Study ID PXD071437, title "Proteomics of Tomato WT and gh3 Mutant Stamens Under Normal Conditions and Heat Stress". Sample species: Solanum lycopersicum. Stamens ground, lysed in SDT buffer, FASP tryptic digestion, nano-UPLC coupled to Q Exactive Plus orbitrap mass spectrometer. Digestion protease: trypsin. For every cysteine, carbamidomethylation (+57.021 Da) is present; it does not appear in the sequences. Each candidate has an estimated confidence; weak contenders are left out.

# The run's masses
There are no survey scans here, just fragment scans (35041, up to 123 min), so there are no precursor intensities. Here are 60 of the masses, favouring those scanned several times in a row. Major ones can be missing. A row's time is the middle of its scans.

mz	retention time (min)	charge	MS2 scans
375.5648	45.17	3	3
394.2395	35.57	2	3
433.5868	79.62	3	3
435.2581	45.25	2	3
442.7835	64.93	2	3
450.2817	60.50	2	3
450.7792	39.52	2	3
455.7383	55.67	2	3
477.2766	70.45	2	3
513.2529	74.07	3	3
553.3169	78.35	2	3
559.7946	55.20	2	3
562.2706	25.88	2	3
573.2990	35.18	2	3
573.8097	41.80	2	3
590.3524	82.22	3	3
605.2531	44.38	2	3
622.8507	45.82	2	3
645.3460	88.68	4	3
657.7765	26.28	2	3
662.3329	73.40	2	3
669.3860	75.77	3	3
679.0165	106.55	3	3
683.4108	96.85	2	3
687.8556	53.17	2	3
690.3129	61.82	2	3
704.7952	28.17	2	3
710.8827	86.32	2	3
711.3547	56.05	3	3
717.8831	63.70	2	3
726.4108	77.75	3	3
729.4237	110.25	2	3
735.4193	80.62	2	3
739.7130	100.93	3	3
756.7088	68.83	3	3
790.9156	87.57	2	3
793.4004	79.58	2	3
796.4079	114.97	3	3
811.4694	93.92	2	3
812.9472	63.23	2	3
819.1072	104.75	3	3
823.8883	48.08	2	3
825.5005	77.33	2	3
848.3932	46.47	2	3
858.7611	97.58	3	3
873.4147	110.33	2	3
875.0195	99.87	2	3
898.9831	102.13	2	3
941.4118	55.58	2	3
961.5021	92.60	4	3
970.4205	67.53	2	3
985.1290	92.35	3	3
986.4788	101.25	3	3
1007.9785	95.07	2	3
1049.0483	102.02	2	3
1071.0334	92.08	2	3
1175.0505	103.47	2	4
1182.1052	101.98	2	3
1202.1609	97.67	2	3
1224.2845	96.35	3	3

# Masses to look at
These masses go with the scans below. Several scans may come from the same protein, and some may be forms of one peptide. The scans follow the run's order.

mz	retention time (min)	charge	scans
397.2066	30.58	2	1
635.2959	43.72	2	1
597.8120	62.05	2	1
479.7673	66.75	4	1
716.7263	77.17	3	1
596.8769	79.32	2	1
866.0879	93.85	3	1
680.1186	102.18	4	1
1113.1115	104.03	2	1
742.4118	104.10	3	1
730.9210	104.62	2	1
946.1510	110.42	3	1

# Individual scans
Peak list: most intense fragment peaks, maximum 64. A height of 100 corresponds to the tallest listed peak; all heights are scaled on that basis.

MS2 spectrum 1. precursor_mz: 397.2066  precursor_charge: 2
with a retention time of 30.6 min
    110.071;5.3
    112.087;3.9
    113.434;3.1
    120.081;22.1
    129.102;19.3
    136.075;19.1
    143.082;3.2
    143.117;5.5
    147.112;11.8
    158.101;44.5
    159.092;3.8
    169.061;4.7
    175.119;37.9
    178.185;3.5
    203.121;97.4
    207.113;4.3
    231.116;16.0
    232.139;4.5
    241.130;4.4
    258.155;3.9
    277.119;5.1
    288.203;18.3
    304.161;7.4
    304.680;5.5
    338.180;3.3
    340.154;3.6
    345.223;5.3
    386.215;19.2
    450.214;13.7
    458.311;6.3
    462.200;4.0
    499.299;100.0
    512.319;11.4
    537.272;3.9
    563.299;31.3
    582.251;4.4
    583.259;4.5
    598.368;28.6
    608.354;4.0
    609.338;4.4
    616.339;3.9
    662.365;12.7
Match: MGM(ox)LGLR - 0.85
Peak identities:
    110.071;5.3 [n/a]
    112.087;3.9 [imm R-NH3]
    113.434;3.1 [n/a]
    120.081;22.1 [n/a]
    129.102;19.3 [n/a]
    136.075;19.1 [n/a]
    143.082;3.2 [n/a]
    143.117;5.5 [n/a]
    147.112;11.8 [n/a]
    158.101;44.5 [n/a]
    159.092;3.8 [n/a]
    169.061;4.7 [n/a]
    175.119;37.9 [y1]
    178.185;3.5 [n/a]
    203.121;97.4 [n/a]
    207.113;4.3 [n/a]
    231.116;16.0 [n/a]
    232.139;4.5 [n/a]
    241.130;4.4 [n/a]
    258.155;3.9 [n/a]
    277.119;5.1 [n/a]
    288.203;18.3 [y2]
    304.161;7.4 [n/a]
    304.680;5.5 [n/a]
    338.180;3.3 [n/a]
    340.154;3.6 [n/a]
    345.223;5.3 [y3]
    386.215;19.2 [n/a]
    450.214;13.7 [n/a]
    458.311;6.3 [y4]
    462.200;4.0 [n/a]
    499.299;100.0 [n/a]
    512.319;11.4 [n/a]
    537.272;3.9 [n/a]
    563.299;31.3 [n/a]
    582.251;4.4 [n/a]
    583.259;4.5 [n/a]
    598.368;28.6 [y6-CH4SO]
    608.354;4.0 [n/a]
    609.338;4.4 [n/a]
    616.339;3.9 [n/a]
    662.365;12.7 [y6]

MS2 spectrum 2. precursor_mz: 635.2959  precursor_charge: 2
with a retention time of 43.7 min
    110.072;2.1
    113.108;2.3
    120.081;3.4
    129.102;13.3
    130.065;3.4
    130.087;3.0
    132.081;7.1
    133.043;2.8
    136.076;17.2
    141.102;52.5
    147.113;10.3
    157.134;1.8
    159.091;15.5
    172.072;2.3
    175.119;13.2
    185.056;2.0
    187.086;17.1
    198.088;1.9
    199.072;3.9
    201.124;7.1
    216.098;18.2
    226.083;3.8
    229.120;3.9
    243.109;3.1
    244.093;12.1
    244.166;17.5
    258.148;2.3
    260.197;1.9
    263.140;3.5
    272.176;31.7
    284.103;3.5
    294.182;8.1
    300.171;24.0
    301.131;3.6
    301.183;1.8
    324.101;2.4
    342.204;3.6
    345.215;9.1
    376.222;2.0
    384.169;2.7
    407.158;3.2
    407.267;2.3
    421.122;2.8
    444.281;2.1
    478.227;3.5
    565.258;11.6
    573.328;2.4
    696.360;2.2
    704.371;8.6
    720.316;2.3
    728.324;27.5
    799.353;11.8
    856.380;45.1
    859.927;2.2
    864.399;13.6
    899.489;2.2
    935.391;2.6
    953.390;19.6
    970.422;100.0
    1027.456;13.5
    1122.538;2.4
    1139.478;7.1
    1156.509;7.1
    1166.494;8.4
Match: LWNGAYSSSER - 0.99
Peak identities:
    110.072;2.1 [n/a]
    113.108;2.3 [n/a]
    120.081;3.4 [n/a]
    129.102;13.3 [n/a]
    130.065;3.4 [n/a]
    130.087;3.0 [n/a]
    132.081;7.1 [n/a]
    133.043;2.8 [n/a]
    136.076;17.2 [imm Y]
    141.102;52.5 [n/a]
    147.113;10.3 [n/a]
    157.134;1.8 [n/a]
    159.091;15.5 [imm W]
    172.072;2.3 [internal NG]
    175.119;13.2 [y1]
    185.056;2.0 [n/a]
    187.086;17.1 [n/a]
    198.088;1.9 [n/a]
    199.072;3.9 [n/a]
    201.124;7.1 [n/a]
    216.098;18.2 [n/a]
    226.083;3.8 [n/a]
    229.120;3.9 [n/a]
    243.109;3.1 [internal NGA]
    244.093;12.1 [n/a]
    244.166;17.5 [n/a]
    258.148;2.3 [n/a]
    260.197;1.9 [n/a]
    263.140;3.5 [n/a]
    272.176;31.7 [a2]
    284.103;3.5 [n/a]
    294.182;8.1 [n/a]
    300.171;24.0 [b2]
    301.131;3.6 [internal WN]
    301.183;1.8 [n/a]
    324.101;2.4 [n/a]
    342.204;3.6 [n/a]
    345.215;9.1 [n/a]
    376.222;2.0 [n/a]
    384.169;2.7 [n/a]
    407.158;3.2 [n/a]
    407.267;2.3 [n/a]
    421.122;2.8 [n/a]
    444.281;2.1 [n/a]
    478.227;3.5 [y4]
    565.258;11.6 [y5]
    573.328;2.4 [n/a]
    696.360;2.2 [n/a]
    704.371;8.6 [n/a]
    720.316;2.3 [n/a]
    728.324;27.5 [y6]
    799.353;11.8 [y7]
    856.380;45.1 [y8]
    859.927;2.2 [n/a]
    864.399;13.6 [n/a]
    899.489;2.2 [n/a]
    935.391;2.6 [n/a]
    953.390;19.6 [y9-NH3]
    970.422;100.0 [y9]
    1027.456;13.5 [n/a]
    1122.538;2.4 [n/a]
    1139.478;7.1 [y10-NH3]
    1156.509;7.1 [y10]
    1166.494;8.4 [n/a]
Probable co-eluting peptide: NEYCMEVTPK, charge 2, m/z 635.78; its peaks: 147.113 [y1]; 244.093 [b2]; 244.166 [y2]; 345.215 [y3]; 407.158 [b3]; 444.281 [y4]; 573.328 [y5]; 864.399 [y7]; 1027.456 [y8]

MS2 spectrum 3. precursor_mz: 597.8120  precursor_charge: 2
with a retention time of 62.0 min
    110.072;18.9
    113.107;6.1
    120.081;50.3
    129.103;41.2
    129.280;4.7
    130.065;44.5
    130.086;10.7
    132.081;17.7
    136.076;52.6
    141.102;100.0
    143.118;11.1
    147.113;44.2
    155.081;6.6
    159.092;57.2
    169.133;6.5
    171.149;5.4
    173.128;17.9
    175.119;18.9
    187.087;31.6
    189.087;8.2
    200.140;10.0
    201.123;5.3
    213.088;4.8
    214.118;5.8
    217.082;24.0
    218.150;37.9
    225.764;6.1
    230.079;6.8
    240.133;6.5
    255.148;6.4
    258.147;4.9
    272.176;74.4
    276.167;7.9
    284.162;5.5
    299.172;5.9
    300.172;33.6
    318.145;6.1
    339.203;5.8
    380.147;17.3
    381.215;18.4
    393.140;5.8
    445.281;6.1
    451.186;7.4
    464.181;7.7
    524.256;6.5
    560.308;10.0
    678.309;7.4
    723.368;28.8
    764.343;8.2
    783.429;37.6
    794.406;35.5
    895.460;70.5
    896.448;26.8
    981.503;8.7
Match: LWTAYDNIAK - 0.99
Peak identities:
    110.072;18.9 [n/a]
    113.107;6.1 [n/a]
    120.081;50.3 [n/a]
    129.103;41.2 [y1-H2O]
    129.280;4.7 [n/a]
    130.065;44.5 [n/a]
    130.086;10.7 [y1-NH3]
    132.081;17.7 [n/a]
    136.076;52.6 [imm Y]
    141.102;100.0 [n/a]
    143.118;11.1 [n/a]
    147.113;44.2 [y1]
    155.081;6.6 [n/a]
    159.092;57.2 [imm W]
    169.133;6.5 [n/a]
    171.149;5.4 [n/a]
    173.128;17.9 [n/a]
    175.119;18.9 [n/a]
    187.087;31.6 [n/a]
    189.087;8.2 [n/a]
    200.140;10.0 [y2-H2O]
    201.123;5.3 [y2-NH3]
    213.088;4.8 [n/a]
    214.118;5.8 [n/a]
    217.082;24.0 [n/a]
    218.150;37.9 [y2]
    225.764;6.1 [n/a]
    230.079;6.8 [internal DN]
    240.133;6.5 [n/a]
    255.148;6.4 [n/a]
    258.147;4.9 [n/a]
    272.176;74.4 [a2]
    276.167;7.9 [n/a]
    284.162;5.5 [n/a]
    299.172;5.9 [internal NIA]
    300.172;33.6 [b2]
    318.145;6.1 [n/a]
    339.203;5.8 [n/a]
    380.147;17.3 [n/a]
    381.215;18.4 [n/a]
    393.140;5.8 [internal YDN]
    445.281;6.1 [y4]
    451.186;7.4 [internal TAYD]
    464.181;7.7 [internal AYDN]
    524.256;6.5 [n/a]
    560.308;10.0 [y5]
    678.309;7.4 [n/a]
    723.368;28.8 [y6]
    764.343;8.2 [n/a]
    783.429;37.6 [n/a]
    794.406;35.5 [y7]
    895.460;70.5 [y8]
    896.448;26.8 [n/a]
    981.503;8.7 [n/a]

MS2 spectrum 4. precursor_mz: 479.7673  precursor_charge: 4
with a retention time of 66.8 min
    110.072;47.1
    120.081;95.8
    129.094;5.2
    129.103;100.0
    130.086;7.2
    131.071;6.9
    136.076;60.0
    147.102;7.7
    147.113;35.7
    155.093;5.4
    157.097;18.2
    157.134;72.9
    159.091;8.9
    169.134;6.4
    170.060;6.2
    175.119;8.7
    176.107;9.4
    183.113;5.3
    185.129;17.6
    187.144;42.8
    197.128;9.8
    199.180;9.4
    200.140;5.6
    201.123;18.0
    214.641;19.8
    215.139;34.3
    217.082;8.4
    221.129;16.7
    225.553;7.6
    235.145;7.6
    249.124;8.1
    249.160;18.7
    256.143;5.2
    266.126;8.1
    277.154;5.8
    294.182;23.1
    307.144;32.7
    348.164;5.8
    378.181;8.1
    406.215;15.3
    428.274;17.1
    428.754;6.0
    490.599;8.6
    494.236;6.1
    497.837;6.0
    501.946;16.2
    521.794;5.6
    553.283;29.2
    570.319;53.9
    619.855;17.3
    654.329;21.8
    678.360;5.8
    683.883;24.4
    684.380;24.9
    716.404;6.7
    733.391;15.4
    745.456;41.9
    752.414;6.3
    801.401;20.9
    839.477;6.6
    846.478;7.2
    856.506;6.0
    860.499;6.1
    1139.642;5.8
Match: AIEVHQVPWTIVDRPR - 0.99
Peak identities:
    110.072;47.1 [imm H]
    120.081;95.8 [n/a]
    129.094;5.2 [n/a]
    129.103;100.0 [n/a]
    130.086;7.2 [n/a]
    131.071;6.9 [n/a]
    136.076;60.0 [n/a]
    147.102;7.7 [n/a]
    147.113;35.7 [n/a]
    155.093;5.4 [n/a]
    157.097;18.2 [n/a]
    157.134;72.9 [a2]
    159.091;8.9 [imm W]
    169.134;6.4 [n/a]
    170.060;6.2 [n/a]
    175.119;8.7 [y1]
    176.107;9.4 [n/a]
    183.113;5.3 [n/a]
    185.129;17.6 [b2]
    187.144;42.8 [n/a]
    197.128;9.8 [n/a]
    199.180;9.4 [n/a]
    200.140;5.6 [n/a]
    201.123;18.0 [n/a]
    214.641;19.8 [y3++]
    215.139;34.3 [n/a]
    217.082;8.4 [n/a]
    221.129;16.7 [n/a]
    225.553;7.6 [n/a]
    235.145;7.6 [n/a]
    249.124;8.1 [n/a]
    249.160;18.7 [n/a]
    256.143;5.2 [n/a]
    266.126;8.1 [n/a]
    277.154;5.8 [n/a]
    294.182;23.1 [n/a]
    307.144;32.7 [n/a]
    348.164;5.8 [n/a]
    378.181;8.1 [n/a]
    406.215;15.3 [n/a]
    428.274;17.1 [y3]
    428.754;6.0 [y7++]
    490.599;8.6 [n/a]
    494.236;6.1 [internal EVHQ]
    497.837;6.0 [n/a]
    501.946;16.2 [y12+++]
    521.794;5.6 [y8++]
    553.283;29.2 [n/a]
    570.319;53.9 [y9++]
    619.855;17.3 [y10++]
    654.329;21.8 [n/a]
    678.360;5.8 [b6]
    683.883;24.4 [y11++]
    684.380;24.9 [y11++ M+1]
    716.404;6.7 [n/a]
    733.391;15.4 [n/a]
    745.456;41.9 [n/a]
    752.414;6.3 [y12++]
    801.401;20.9 [n/a]
    839.477;6.6 [y7-NH3]
    846.478;7.2 [n/a]
    856.506;6.0 [y7]
    860.499;6.1 [n/a]
    1139.642;5.8 [y9]
Probable co-eluting peptide: GVFTFVCK, charge 2, m/z 479.25; its peaks: 147.113 [y1]; 157.097 [b2]; 307.144 [y2]; 406.215 [y3]; 553.283 [y4]; 654.329 [y5]; 801.401 [y6]

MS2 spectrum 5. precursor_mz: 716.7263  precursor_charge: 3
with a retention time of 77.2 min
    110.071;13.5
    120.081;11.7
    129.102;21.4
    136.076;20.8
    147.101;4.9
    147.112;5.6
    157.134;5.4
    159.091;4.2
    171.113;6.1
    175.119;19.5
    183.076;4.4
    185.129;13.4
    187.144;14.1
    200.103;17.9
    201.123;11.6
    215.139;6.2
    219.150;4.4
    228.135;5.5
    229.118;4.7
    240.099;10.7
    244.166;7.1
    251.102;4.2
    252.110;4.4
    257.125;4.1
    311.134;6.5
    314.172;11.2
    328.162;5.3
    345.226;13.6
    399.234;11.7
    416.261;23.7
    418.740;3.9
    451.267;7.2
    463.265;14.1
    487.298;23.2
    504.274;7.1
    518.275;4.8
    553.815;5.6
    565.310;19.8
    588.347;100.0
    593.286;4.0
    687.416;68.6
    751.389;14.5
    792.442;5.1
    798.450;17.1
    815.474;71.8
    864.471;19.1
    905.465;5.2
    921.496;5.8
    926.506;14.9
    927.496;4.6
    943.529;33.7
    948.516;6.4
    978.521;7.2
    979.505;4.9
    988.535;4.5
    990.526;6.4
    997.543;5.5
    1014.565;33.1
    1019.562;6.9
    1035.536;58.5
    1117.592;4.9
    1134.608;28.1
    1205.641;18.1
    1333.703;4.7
Match: TIVHNWLGGGVAQQVTAAGLR - 0.99
Peak identities:
    110.071;13.5 [imm H]
    120.081;11.7 [n/a]
    129.102;21.4 [n/a]
    136.076;20.8 [n/a]
    147.101;4.9 [n/a]
    147.112;5.6 [n/a]
    157.134;5.4 [n/a]
    159.091;4.2 [imm W]
    171.113;6.1 [internal LG]
    175.119;19.5 [y1]
    183.076;4.4 [n/a]
    185.129;13.4 [n/a]
    187.144;14.1 [a2]
    200.103;17.9 [internal AQ]
    201.123;11.6 [internal VT]
    215.139;6.2 [b2]
    219.150;4.4 [n/a]
    228.135;5.5 [internal QV]
    229.118;4.7 [n/a]
    240.099;10.7 [n/a]
    244.166;7.1 [n/a]
    251.102;4.2 [n/a]
    252.110;4.4 [internal HN]
    257.125;4.1 [internal QQ]
    311.134;6.5 [n/a]
    314.172;11.2 [n/a]
    328.162;5.3 [internal AQQ]
    345.226;13.6 [y3]
    399.234;11.7 [y4-NH3]
    416.261;23.7 [y4]
    418.740;3.9 [n/a]
    451.267;7.2 [b4]
    463.265;14.1 [y9-H2O++]
    487.298;23.2 [y5]
    504.274;7.1 [n/a]
    518.275;4.8 [b10++]
    553.815;5.6 [n/a]
    565.310;19.8 [b5]
    588.347;100.0 [y6]
    593.286;4.0 [n/a]
    687.416;68.6 [y7]
    751.389;14.5 [b6]
    792.442;5.1 [y16++]
    798.450;17.1 [y8-NH3]
    815.474;71.8 [y8]
    864.471;19.1 [b7]
    905.465;5.2 [n/a]
    921.496;5.8 [b8]
    926.506;14.9 [y9-NH3]
    927.496;4.6 [n/a]
    943.529;33.7 [y9]
    948.516;6.4 [n/a]
    978.521;7.2 [b9]
    979.505;4.9 [n/a]
    988.535;4.5 [n/a]
    990.526;6.4 [n/a]
    997.543;5.5 [y10-NH3]
    1014.565;33.1 [y10]
    1019.562;6.9 [n/a]
    1035.536;58.5 [b10]
    1117.592;4.9 [b11-NH3]
    1134.608;28.1 [b11]
    1205.641;18.1 [b12]
    1333.703;4.7 [b13]

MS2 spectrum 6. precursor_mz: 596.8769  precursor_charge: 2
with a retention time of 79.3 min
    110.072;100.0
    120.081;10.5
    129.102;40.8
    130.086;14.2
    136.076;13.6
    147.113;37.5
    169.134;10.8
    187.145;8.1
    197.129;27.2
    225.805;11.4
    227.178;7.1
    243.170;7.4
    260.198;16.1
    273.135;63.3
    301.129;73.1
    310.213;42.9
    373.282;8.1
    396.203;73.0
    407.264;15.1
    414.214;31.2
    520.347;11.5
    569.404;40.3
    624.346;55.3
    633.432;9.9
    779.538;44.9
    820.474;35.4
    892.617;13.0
Match: HYLPLPVILK - 0.99
Peak identities:
    110.072;100.0 [imm H]
    120.081;10.5 [n/a]
    129.102;40.8 [y1-H2O]
    130.086;14.2 [y1-NH3]
    136.076;13.6 [imm Y]
    147.113;37.5 [y1]
    169.134;10.8 [internal PV-CO]
    187.145;8.1 [n/a]
    197.129;27.2 [internal PV]
    225.805;11.4 [n/a]
    227.178;7.1 [internal IL]
    243.170;7.4 [y2-NH3]
    260.198;16.1 [y2]
    273.135;63.3 [a2]
    301.129;73.1 [b2]
    310.213;42.9 [internal LPV]
    373.282;8.1 [y3]
    396.203;73.0 [b3-H2O]
    407.264;15.1 [internal PLPV]
    414.214;31.2 [b3]
    520.347;11.5 [internal PLPVI]
    569.404;40.3 [y5]
    624.346;55.3 [b5]
    633.432;9.9 [internal PLPVIL]
    779.538;44.9 [y7]
    820.474;35.4 [b7]
    892.617;13.0 [y8]

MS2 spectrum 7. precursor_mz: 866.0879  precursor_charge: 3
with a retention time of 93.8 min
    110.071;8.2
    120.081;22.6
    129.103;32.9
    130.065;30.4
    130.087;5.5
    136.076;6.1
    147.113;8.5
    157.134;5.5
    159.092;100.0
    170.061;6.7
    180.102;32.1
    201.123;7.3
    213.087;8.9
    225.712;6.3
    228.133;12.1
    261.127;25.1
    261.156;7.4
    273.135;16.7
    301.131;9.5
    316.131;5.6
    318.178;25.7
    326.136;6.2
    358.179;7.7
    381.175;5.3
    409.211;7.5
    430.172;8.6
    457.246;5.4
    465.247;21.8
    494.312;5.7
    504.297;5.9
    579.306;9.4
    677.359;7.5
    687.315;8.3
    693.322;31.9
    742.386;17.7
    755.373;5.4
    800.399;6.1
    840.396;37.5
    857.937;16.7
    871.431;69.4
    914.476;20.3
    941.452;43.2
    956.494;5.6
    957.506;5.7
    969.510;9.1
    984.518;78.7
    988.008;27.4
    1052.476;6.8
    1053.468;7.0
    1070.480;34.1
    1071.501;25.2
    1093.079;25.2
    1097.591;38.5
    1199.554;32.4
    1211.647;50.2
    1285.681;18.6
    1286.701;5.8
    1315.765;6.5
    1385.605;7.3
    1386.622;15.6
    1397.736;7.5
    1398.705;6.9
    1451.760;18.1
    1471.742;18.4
Match: IALSHGYEIINWEETFNNFGNK - 0.99
Peak identities:
    110.071;8.2 [imm H]
    120.081;22.6 [imm F]
    129.103;32.9 [y1-H2O]
    130.065;30.4 [n/a]
    130.087;5.5 [y1-NH3]
    136.076;6.1 [imm Y]
    147.113;8.5 [y1]
    157.134;5.5 [a2]
    159.092;100.0 [imm W]
    170.061;6.7 [n/a]
    180.102;32.1 [n/a]
    201.123;7.3 [internal LS]
    213.087;8.9 [n/a]
    225.712;6.3 [n/a]
    228.133;12.1 [internal IN]
    261.127;25.1 [n/a]
    261.156;7.4 [y2]
    273.135;16.7 [internal NW-CO]
    301.131;9.5 [internal NW]
    316.131;5.6 [internal WE]
    318.178;25.7 [y3]
    326.136;6.2 [n/a]
    358.179;7.7 [n/a]
    381.175;5.3 [n/a]
    409.211;7.5 [n/a]
    430.172;8.6 [internal NWE]
    457.246;5.4 [n/a]
    465.247;21.8 [y4]
    494.312;5.7 [n/a]
    504.297;5.9 [b5-H2O]
    579.306;9.4 [n/a]
    677.359;7.5 [n/a]
    687.315;8.3 [n/a]
    693.322;31.9 [y6]
    742.386;17.7 [b7]
    755.373;5.4 [b13-NH3++]
    800.399;6.1 [n/a]
    840.396;37.5 [y7]
    857.937;16.7 [n/a]
    871.431;69.4 [b8]
    914.476;20.3 [n/a]
    941.452;43.2 [y8]
    956.494;5.6 [n/a]
    957.506;5.7 [n/a]
    969.510;9.1 [n/a]
    984.518;78.7 [b9]
    988.008;27.4 [n/a]
    1052.476;6.8 [y9-H2O]
    1053.468;7.0 [y9-NH3]
    1070.480;34.1 [y9]
    1071.501;25.2 [n/a]
    1093.079;25.2 [n/a]
    1097.591;38.5 [b10]
    1199.554;32.4 [y10]
    1211.647;50.2 [b11]
    1285.681;18.6 [n/a]
    1286.701;5.8 [n/a]
    1315.765;6.5 [n/a]
    1385.605;7.3 [y11]
    1386.622;15.6 [n/a]
    1397.736;7.5 [b12]
    1398.705;6.9 [n/a]
    1451.760;18.1 [n/a]
    1471.742;18.4 [n/a]

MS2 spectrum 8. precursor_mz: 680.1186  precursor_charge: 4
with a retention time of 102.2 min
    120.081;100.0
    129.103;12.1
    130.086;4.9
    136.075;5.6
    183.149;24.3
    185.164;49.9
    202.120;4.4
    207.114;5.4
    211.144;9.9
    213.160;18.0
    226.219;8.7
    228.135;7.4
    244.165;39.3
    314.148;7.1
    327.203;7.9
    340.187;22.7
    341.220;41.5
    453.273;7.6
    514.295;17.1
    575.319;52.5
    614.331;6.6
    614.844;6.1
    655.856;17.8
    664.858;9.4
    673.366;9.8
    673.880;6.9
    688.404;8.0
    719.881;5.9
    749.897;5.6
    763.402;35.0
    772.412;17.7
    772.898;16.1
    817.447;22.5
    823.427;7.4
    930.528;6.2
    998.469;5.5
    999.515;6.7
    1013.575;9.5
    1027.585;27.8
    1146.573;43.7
Match: LNVLHWHIVDTQSFPLEIPSFPK - 0.99
Peak identities:
    120.081;100.0 [imm F]
    129.103;12.1 [y1-H2O]
    130.086;4.9 [y1-NH3]
    136.075;5.6 [n/a]
    183.149;24.3 [internal PL-CO]
    185.164;49.9 [internal VL-CO]
    202.120;4.4 [n/a]
    207.114;5.4 [n/a]
    211.144;9.9 [internal PL]
    213.160;18.0 [internal VL]
    226.219;8.7 [n/a]
    228.135;7.4 [b2]
    244.165;39.3 [y2]
    314.148;7.1 [n/a]
    327.203;7.9 [b3]
    340.187;22.7 [internal PLE]
    341.220;41.5 [n/a]
    453.273;7.6 [internal PLEI]
    514.295;17.1 [y9++]
    575.319;52.5 [y5]
    614.331;6.6 [b10++]
    614.844;6.1 [n/a]
    655.856;17.8 [b11-H2O++]
    664.858;9.4 [b11++]
    673.366;9.8 [n/a]
    673.880;6.9 [n/a]
    688.404;8.0 [y6]
    719.881;5.9 [b12-H2O++]
    749.897;5.6 [n/a]
    763.402;35.0 [b13-H2O++]
    772.412;17.7 [b13++]
    772.898;16.1 [n/a]
    817.447;22.5 [y7]
    823.427;7.4 [n/a]
    930.528;6.2 [y8]
    998.469;5.5 [n/a]
    999.515;6.7 [n/a]
    1013.575;9.5 [b8]
    1027.585;27.8 [y9]
    1146.573;43.7 [n/a]

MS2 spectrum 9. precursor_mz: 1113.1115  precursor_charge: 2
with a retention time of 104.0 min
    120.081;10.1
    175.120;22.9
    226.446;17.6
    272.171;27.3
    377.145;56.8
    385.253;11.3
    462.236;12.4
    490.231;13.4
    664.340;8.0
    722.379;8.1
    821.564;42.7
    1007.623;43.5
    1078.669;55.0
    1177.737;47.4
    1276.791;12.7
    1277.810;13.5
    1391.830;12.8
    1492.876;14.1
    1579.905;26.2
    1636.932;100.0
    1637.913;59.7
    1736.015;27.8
Match: FNDLVGSTDVVAGEPLLLLPR - 0.99
Peak identities:
    120.081;10.1 [imm F]
    175.120;22.9 [y1]
    226.446;17.6 [n/a]
    272.171;27.3 [y2]
    377.145;56.8 [b3]
    385.253;11.3 [y3]
    462.236;12.4 [a4]
    490.231;13.4 [b4]
    664.340;8.0 [n/a]
    722.379;8.1 [n/a]
    821.564;42.7 [y7]
    1007.623;43.5 [y9]
    1078.669;55.0 [y10]
    1177.737;47.4 [y11]
    1276.791;12.7 [y12]
    1277.810;13.5 [n/a]
    1391.830;12.8 [y13]
    1492.876;14.1 [y14]
    1579.905;26.2 [y15]
    1636.932;100.0 [y16]
    1637.913;59.7 [n/a]
    1736.015;27.8 [y17]

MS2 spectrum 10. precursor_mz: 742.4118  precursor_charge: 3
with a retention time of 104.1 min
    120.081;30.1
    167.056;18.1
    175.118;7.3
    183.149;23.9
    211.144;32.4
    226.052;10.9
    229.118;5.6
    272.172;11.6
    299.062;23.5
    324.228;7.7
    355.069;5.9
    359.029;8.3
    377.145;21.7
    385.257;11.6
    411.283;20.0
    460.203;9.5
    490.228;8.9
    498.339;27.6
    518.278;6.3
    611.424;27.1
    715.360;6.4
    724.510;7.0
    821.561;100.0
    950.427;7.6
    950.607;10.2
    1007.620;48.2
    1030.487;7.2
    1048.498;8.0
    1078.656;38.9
The same neutral mass as scan 9, in a different charge state and at about the same time. The peaks in common include scan 9's b3, b4, y1, y2, y3, y7, y9 and y10.
Match: FNDLVGSTDVVAGEPLLLLPR - 0.99
Peak identities:
    120.081;30.1 [imm F]
    167.056;18.1 [n/a]
    175.118;7.3 [y1]
    183.149;23.9 [internal PL-CO]
    211.144;32.4 [internal PL]
    226.052;10.9 [n/a]
    229.118;5.6 [internal DL]
    272.172;11.6 [y2]
    299.062;23.5 [n/a]
    324.228;7.7 [internal PLL]
    355.069;5.9 [n/a]
    359.029;8.3 [n/a]
    377.145;21.7 [b3]
    385.257;11.6 [y3]
    411.283;20.0 [y7++]
    460.203;9.5 [n/a]
    490.228;8.9 [b4]
    498.339;27.6 [y4]
    518.278;6.3 [n/a]
    611.424;27.1 [y5]
    715.360;6.4 [n/a]
    724.510;7.0 [y6]
    821.561;100.0 [y7]
    950.427;7.6 [n/a]
    950.607;10.2 [y8]
    1007.620;48.2 [y9]
    1030.487;7.2 [b10-H2O]
    1048.498;8.0 [b10]
    1078.656;38.9 [y10]

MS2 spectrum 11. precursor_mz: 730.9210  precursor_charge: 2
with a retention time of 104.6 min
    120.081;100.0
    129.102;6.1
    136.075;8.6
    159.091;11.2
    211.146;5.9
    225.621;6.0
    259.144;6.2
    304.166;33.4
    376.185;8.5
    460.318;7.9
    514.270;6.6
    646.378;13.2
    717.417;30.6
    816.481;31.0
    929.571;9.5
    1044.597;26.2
Match: VGFLDLVAGESLIK - 0.99
Peak identities:
    120.081;100.0 [imm F]
    129.102;6.1 [a2]
    136.075;8.6 [n/a]
    159.091;11.2 [n/a]
    211.146;5.9 [n/a]
    225.621;6.0 [n/a]
    259.144;6.2 [n/a]
    304.166;33.4 [b3]
    376.185;8.5 [internal FLD]
    460.318;7.9 [y4]
    514.270;6.6 [b5-H2O]
    646.378;13.2 [y6]
    717.417;30.6 [y7]
    816.481;31.0 [y8]
    929.571;9.5 [y9]
    1044.597;26.2 [y10]

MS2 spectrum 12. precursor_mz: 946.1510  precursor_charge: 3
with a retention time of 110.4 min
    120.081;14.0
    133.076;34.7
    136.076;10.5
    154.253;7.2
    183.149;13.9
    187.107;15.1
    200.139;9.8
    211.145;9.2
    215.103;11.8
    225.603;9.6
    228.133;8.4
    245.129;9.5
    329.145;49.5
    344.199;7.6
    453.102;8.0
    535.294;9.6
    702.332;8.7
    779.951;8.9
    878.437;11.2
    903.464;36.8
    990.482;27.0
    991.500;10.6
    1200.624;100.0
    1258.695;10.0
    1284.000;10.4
Match: unidentified

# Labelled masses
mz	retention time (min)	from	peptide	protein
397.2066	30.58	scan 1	MGM(ox)LGLR	Beta-hexosaminidase (A0A3Q7IRM3)
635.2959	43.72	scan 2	LWNGAYSSSER	Beta-hexosaminidase (A0A3Q7IRM3)
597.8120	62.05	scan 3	LWTAYDNIAK	Beta-hexosaminidase (A0A3Q7IRM3)
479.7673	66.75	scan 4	AIEVHQVPWTIVDRPR	Beta-hexosaminidase (A0A3Q7IRM3)
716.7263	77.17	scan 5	TIVHNWLGGGVAQQVTAAGLR	Beta-hexosaminidase (A0A3Q7IRM3)
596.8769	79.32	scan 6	HYLPLPVILK	Beta-hexosaminidase (A0A3Q7IRM3)
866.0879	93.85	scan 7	IALSHGYEIINWEETFNNFGNK	Beta-hexosaminidase (A0A3Q7IRM3)
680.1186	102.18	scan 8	LNVLHWHIVDTQSFPLEIPSFPK	Beta-hexosaminidase (A0A3Q7IRM3)
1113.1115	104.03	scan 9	FNDLVGSTDVVAGEPLLLLPR	rps1
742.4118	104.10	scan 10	FNDLVGSTDVVAGEPLLLLPR	rps1
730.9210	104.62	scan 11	VGFLDLVAGESLIK	rps1
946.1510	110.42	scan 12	unassigned	-

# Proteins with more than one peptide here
- Scans 1, 2, 3, 4, 5, 6, 7 and 8: 8 peptides of Beta-hexosaminidase (LOC101253853, A0A3Q7IRM3). These scans cover residues 1-7, 161-176, 189-198, 208-241, 361-382, 387-407 and 478-487 of its 530 residues.
- Scans 9, 10 and 11: 2 peptides of Ribosomal protein S1 (rps1, A0A290WKX4). These scans cover residues 67-80 and 106-126 of its 199 residues.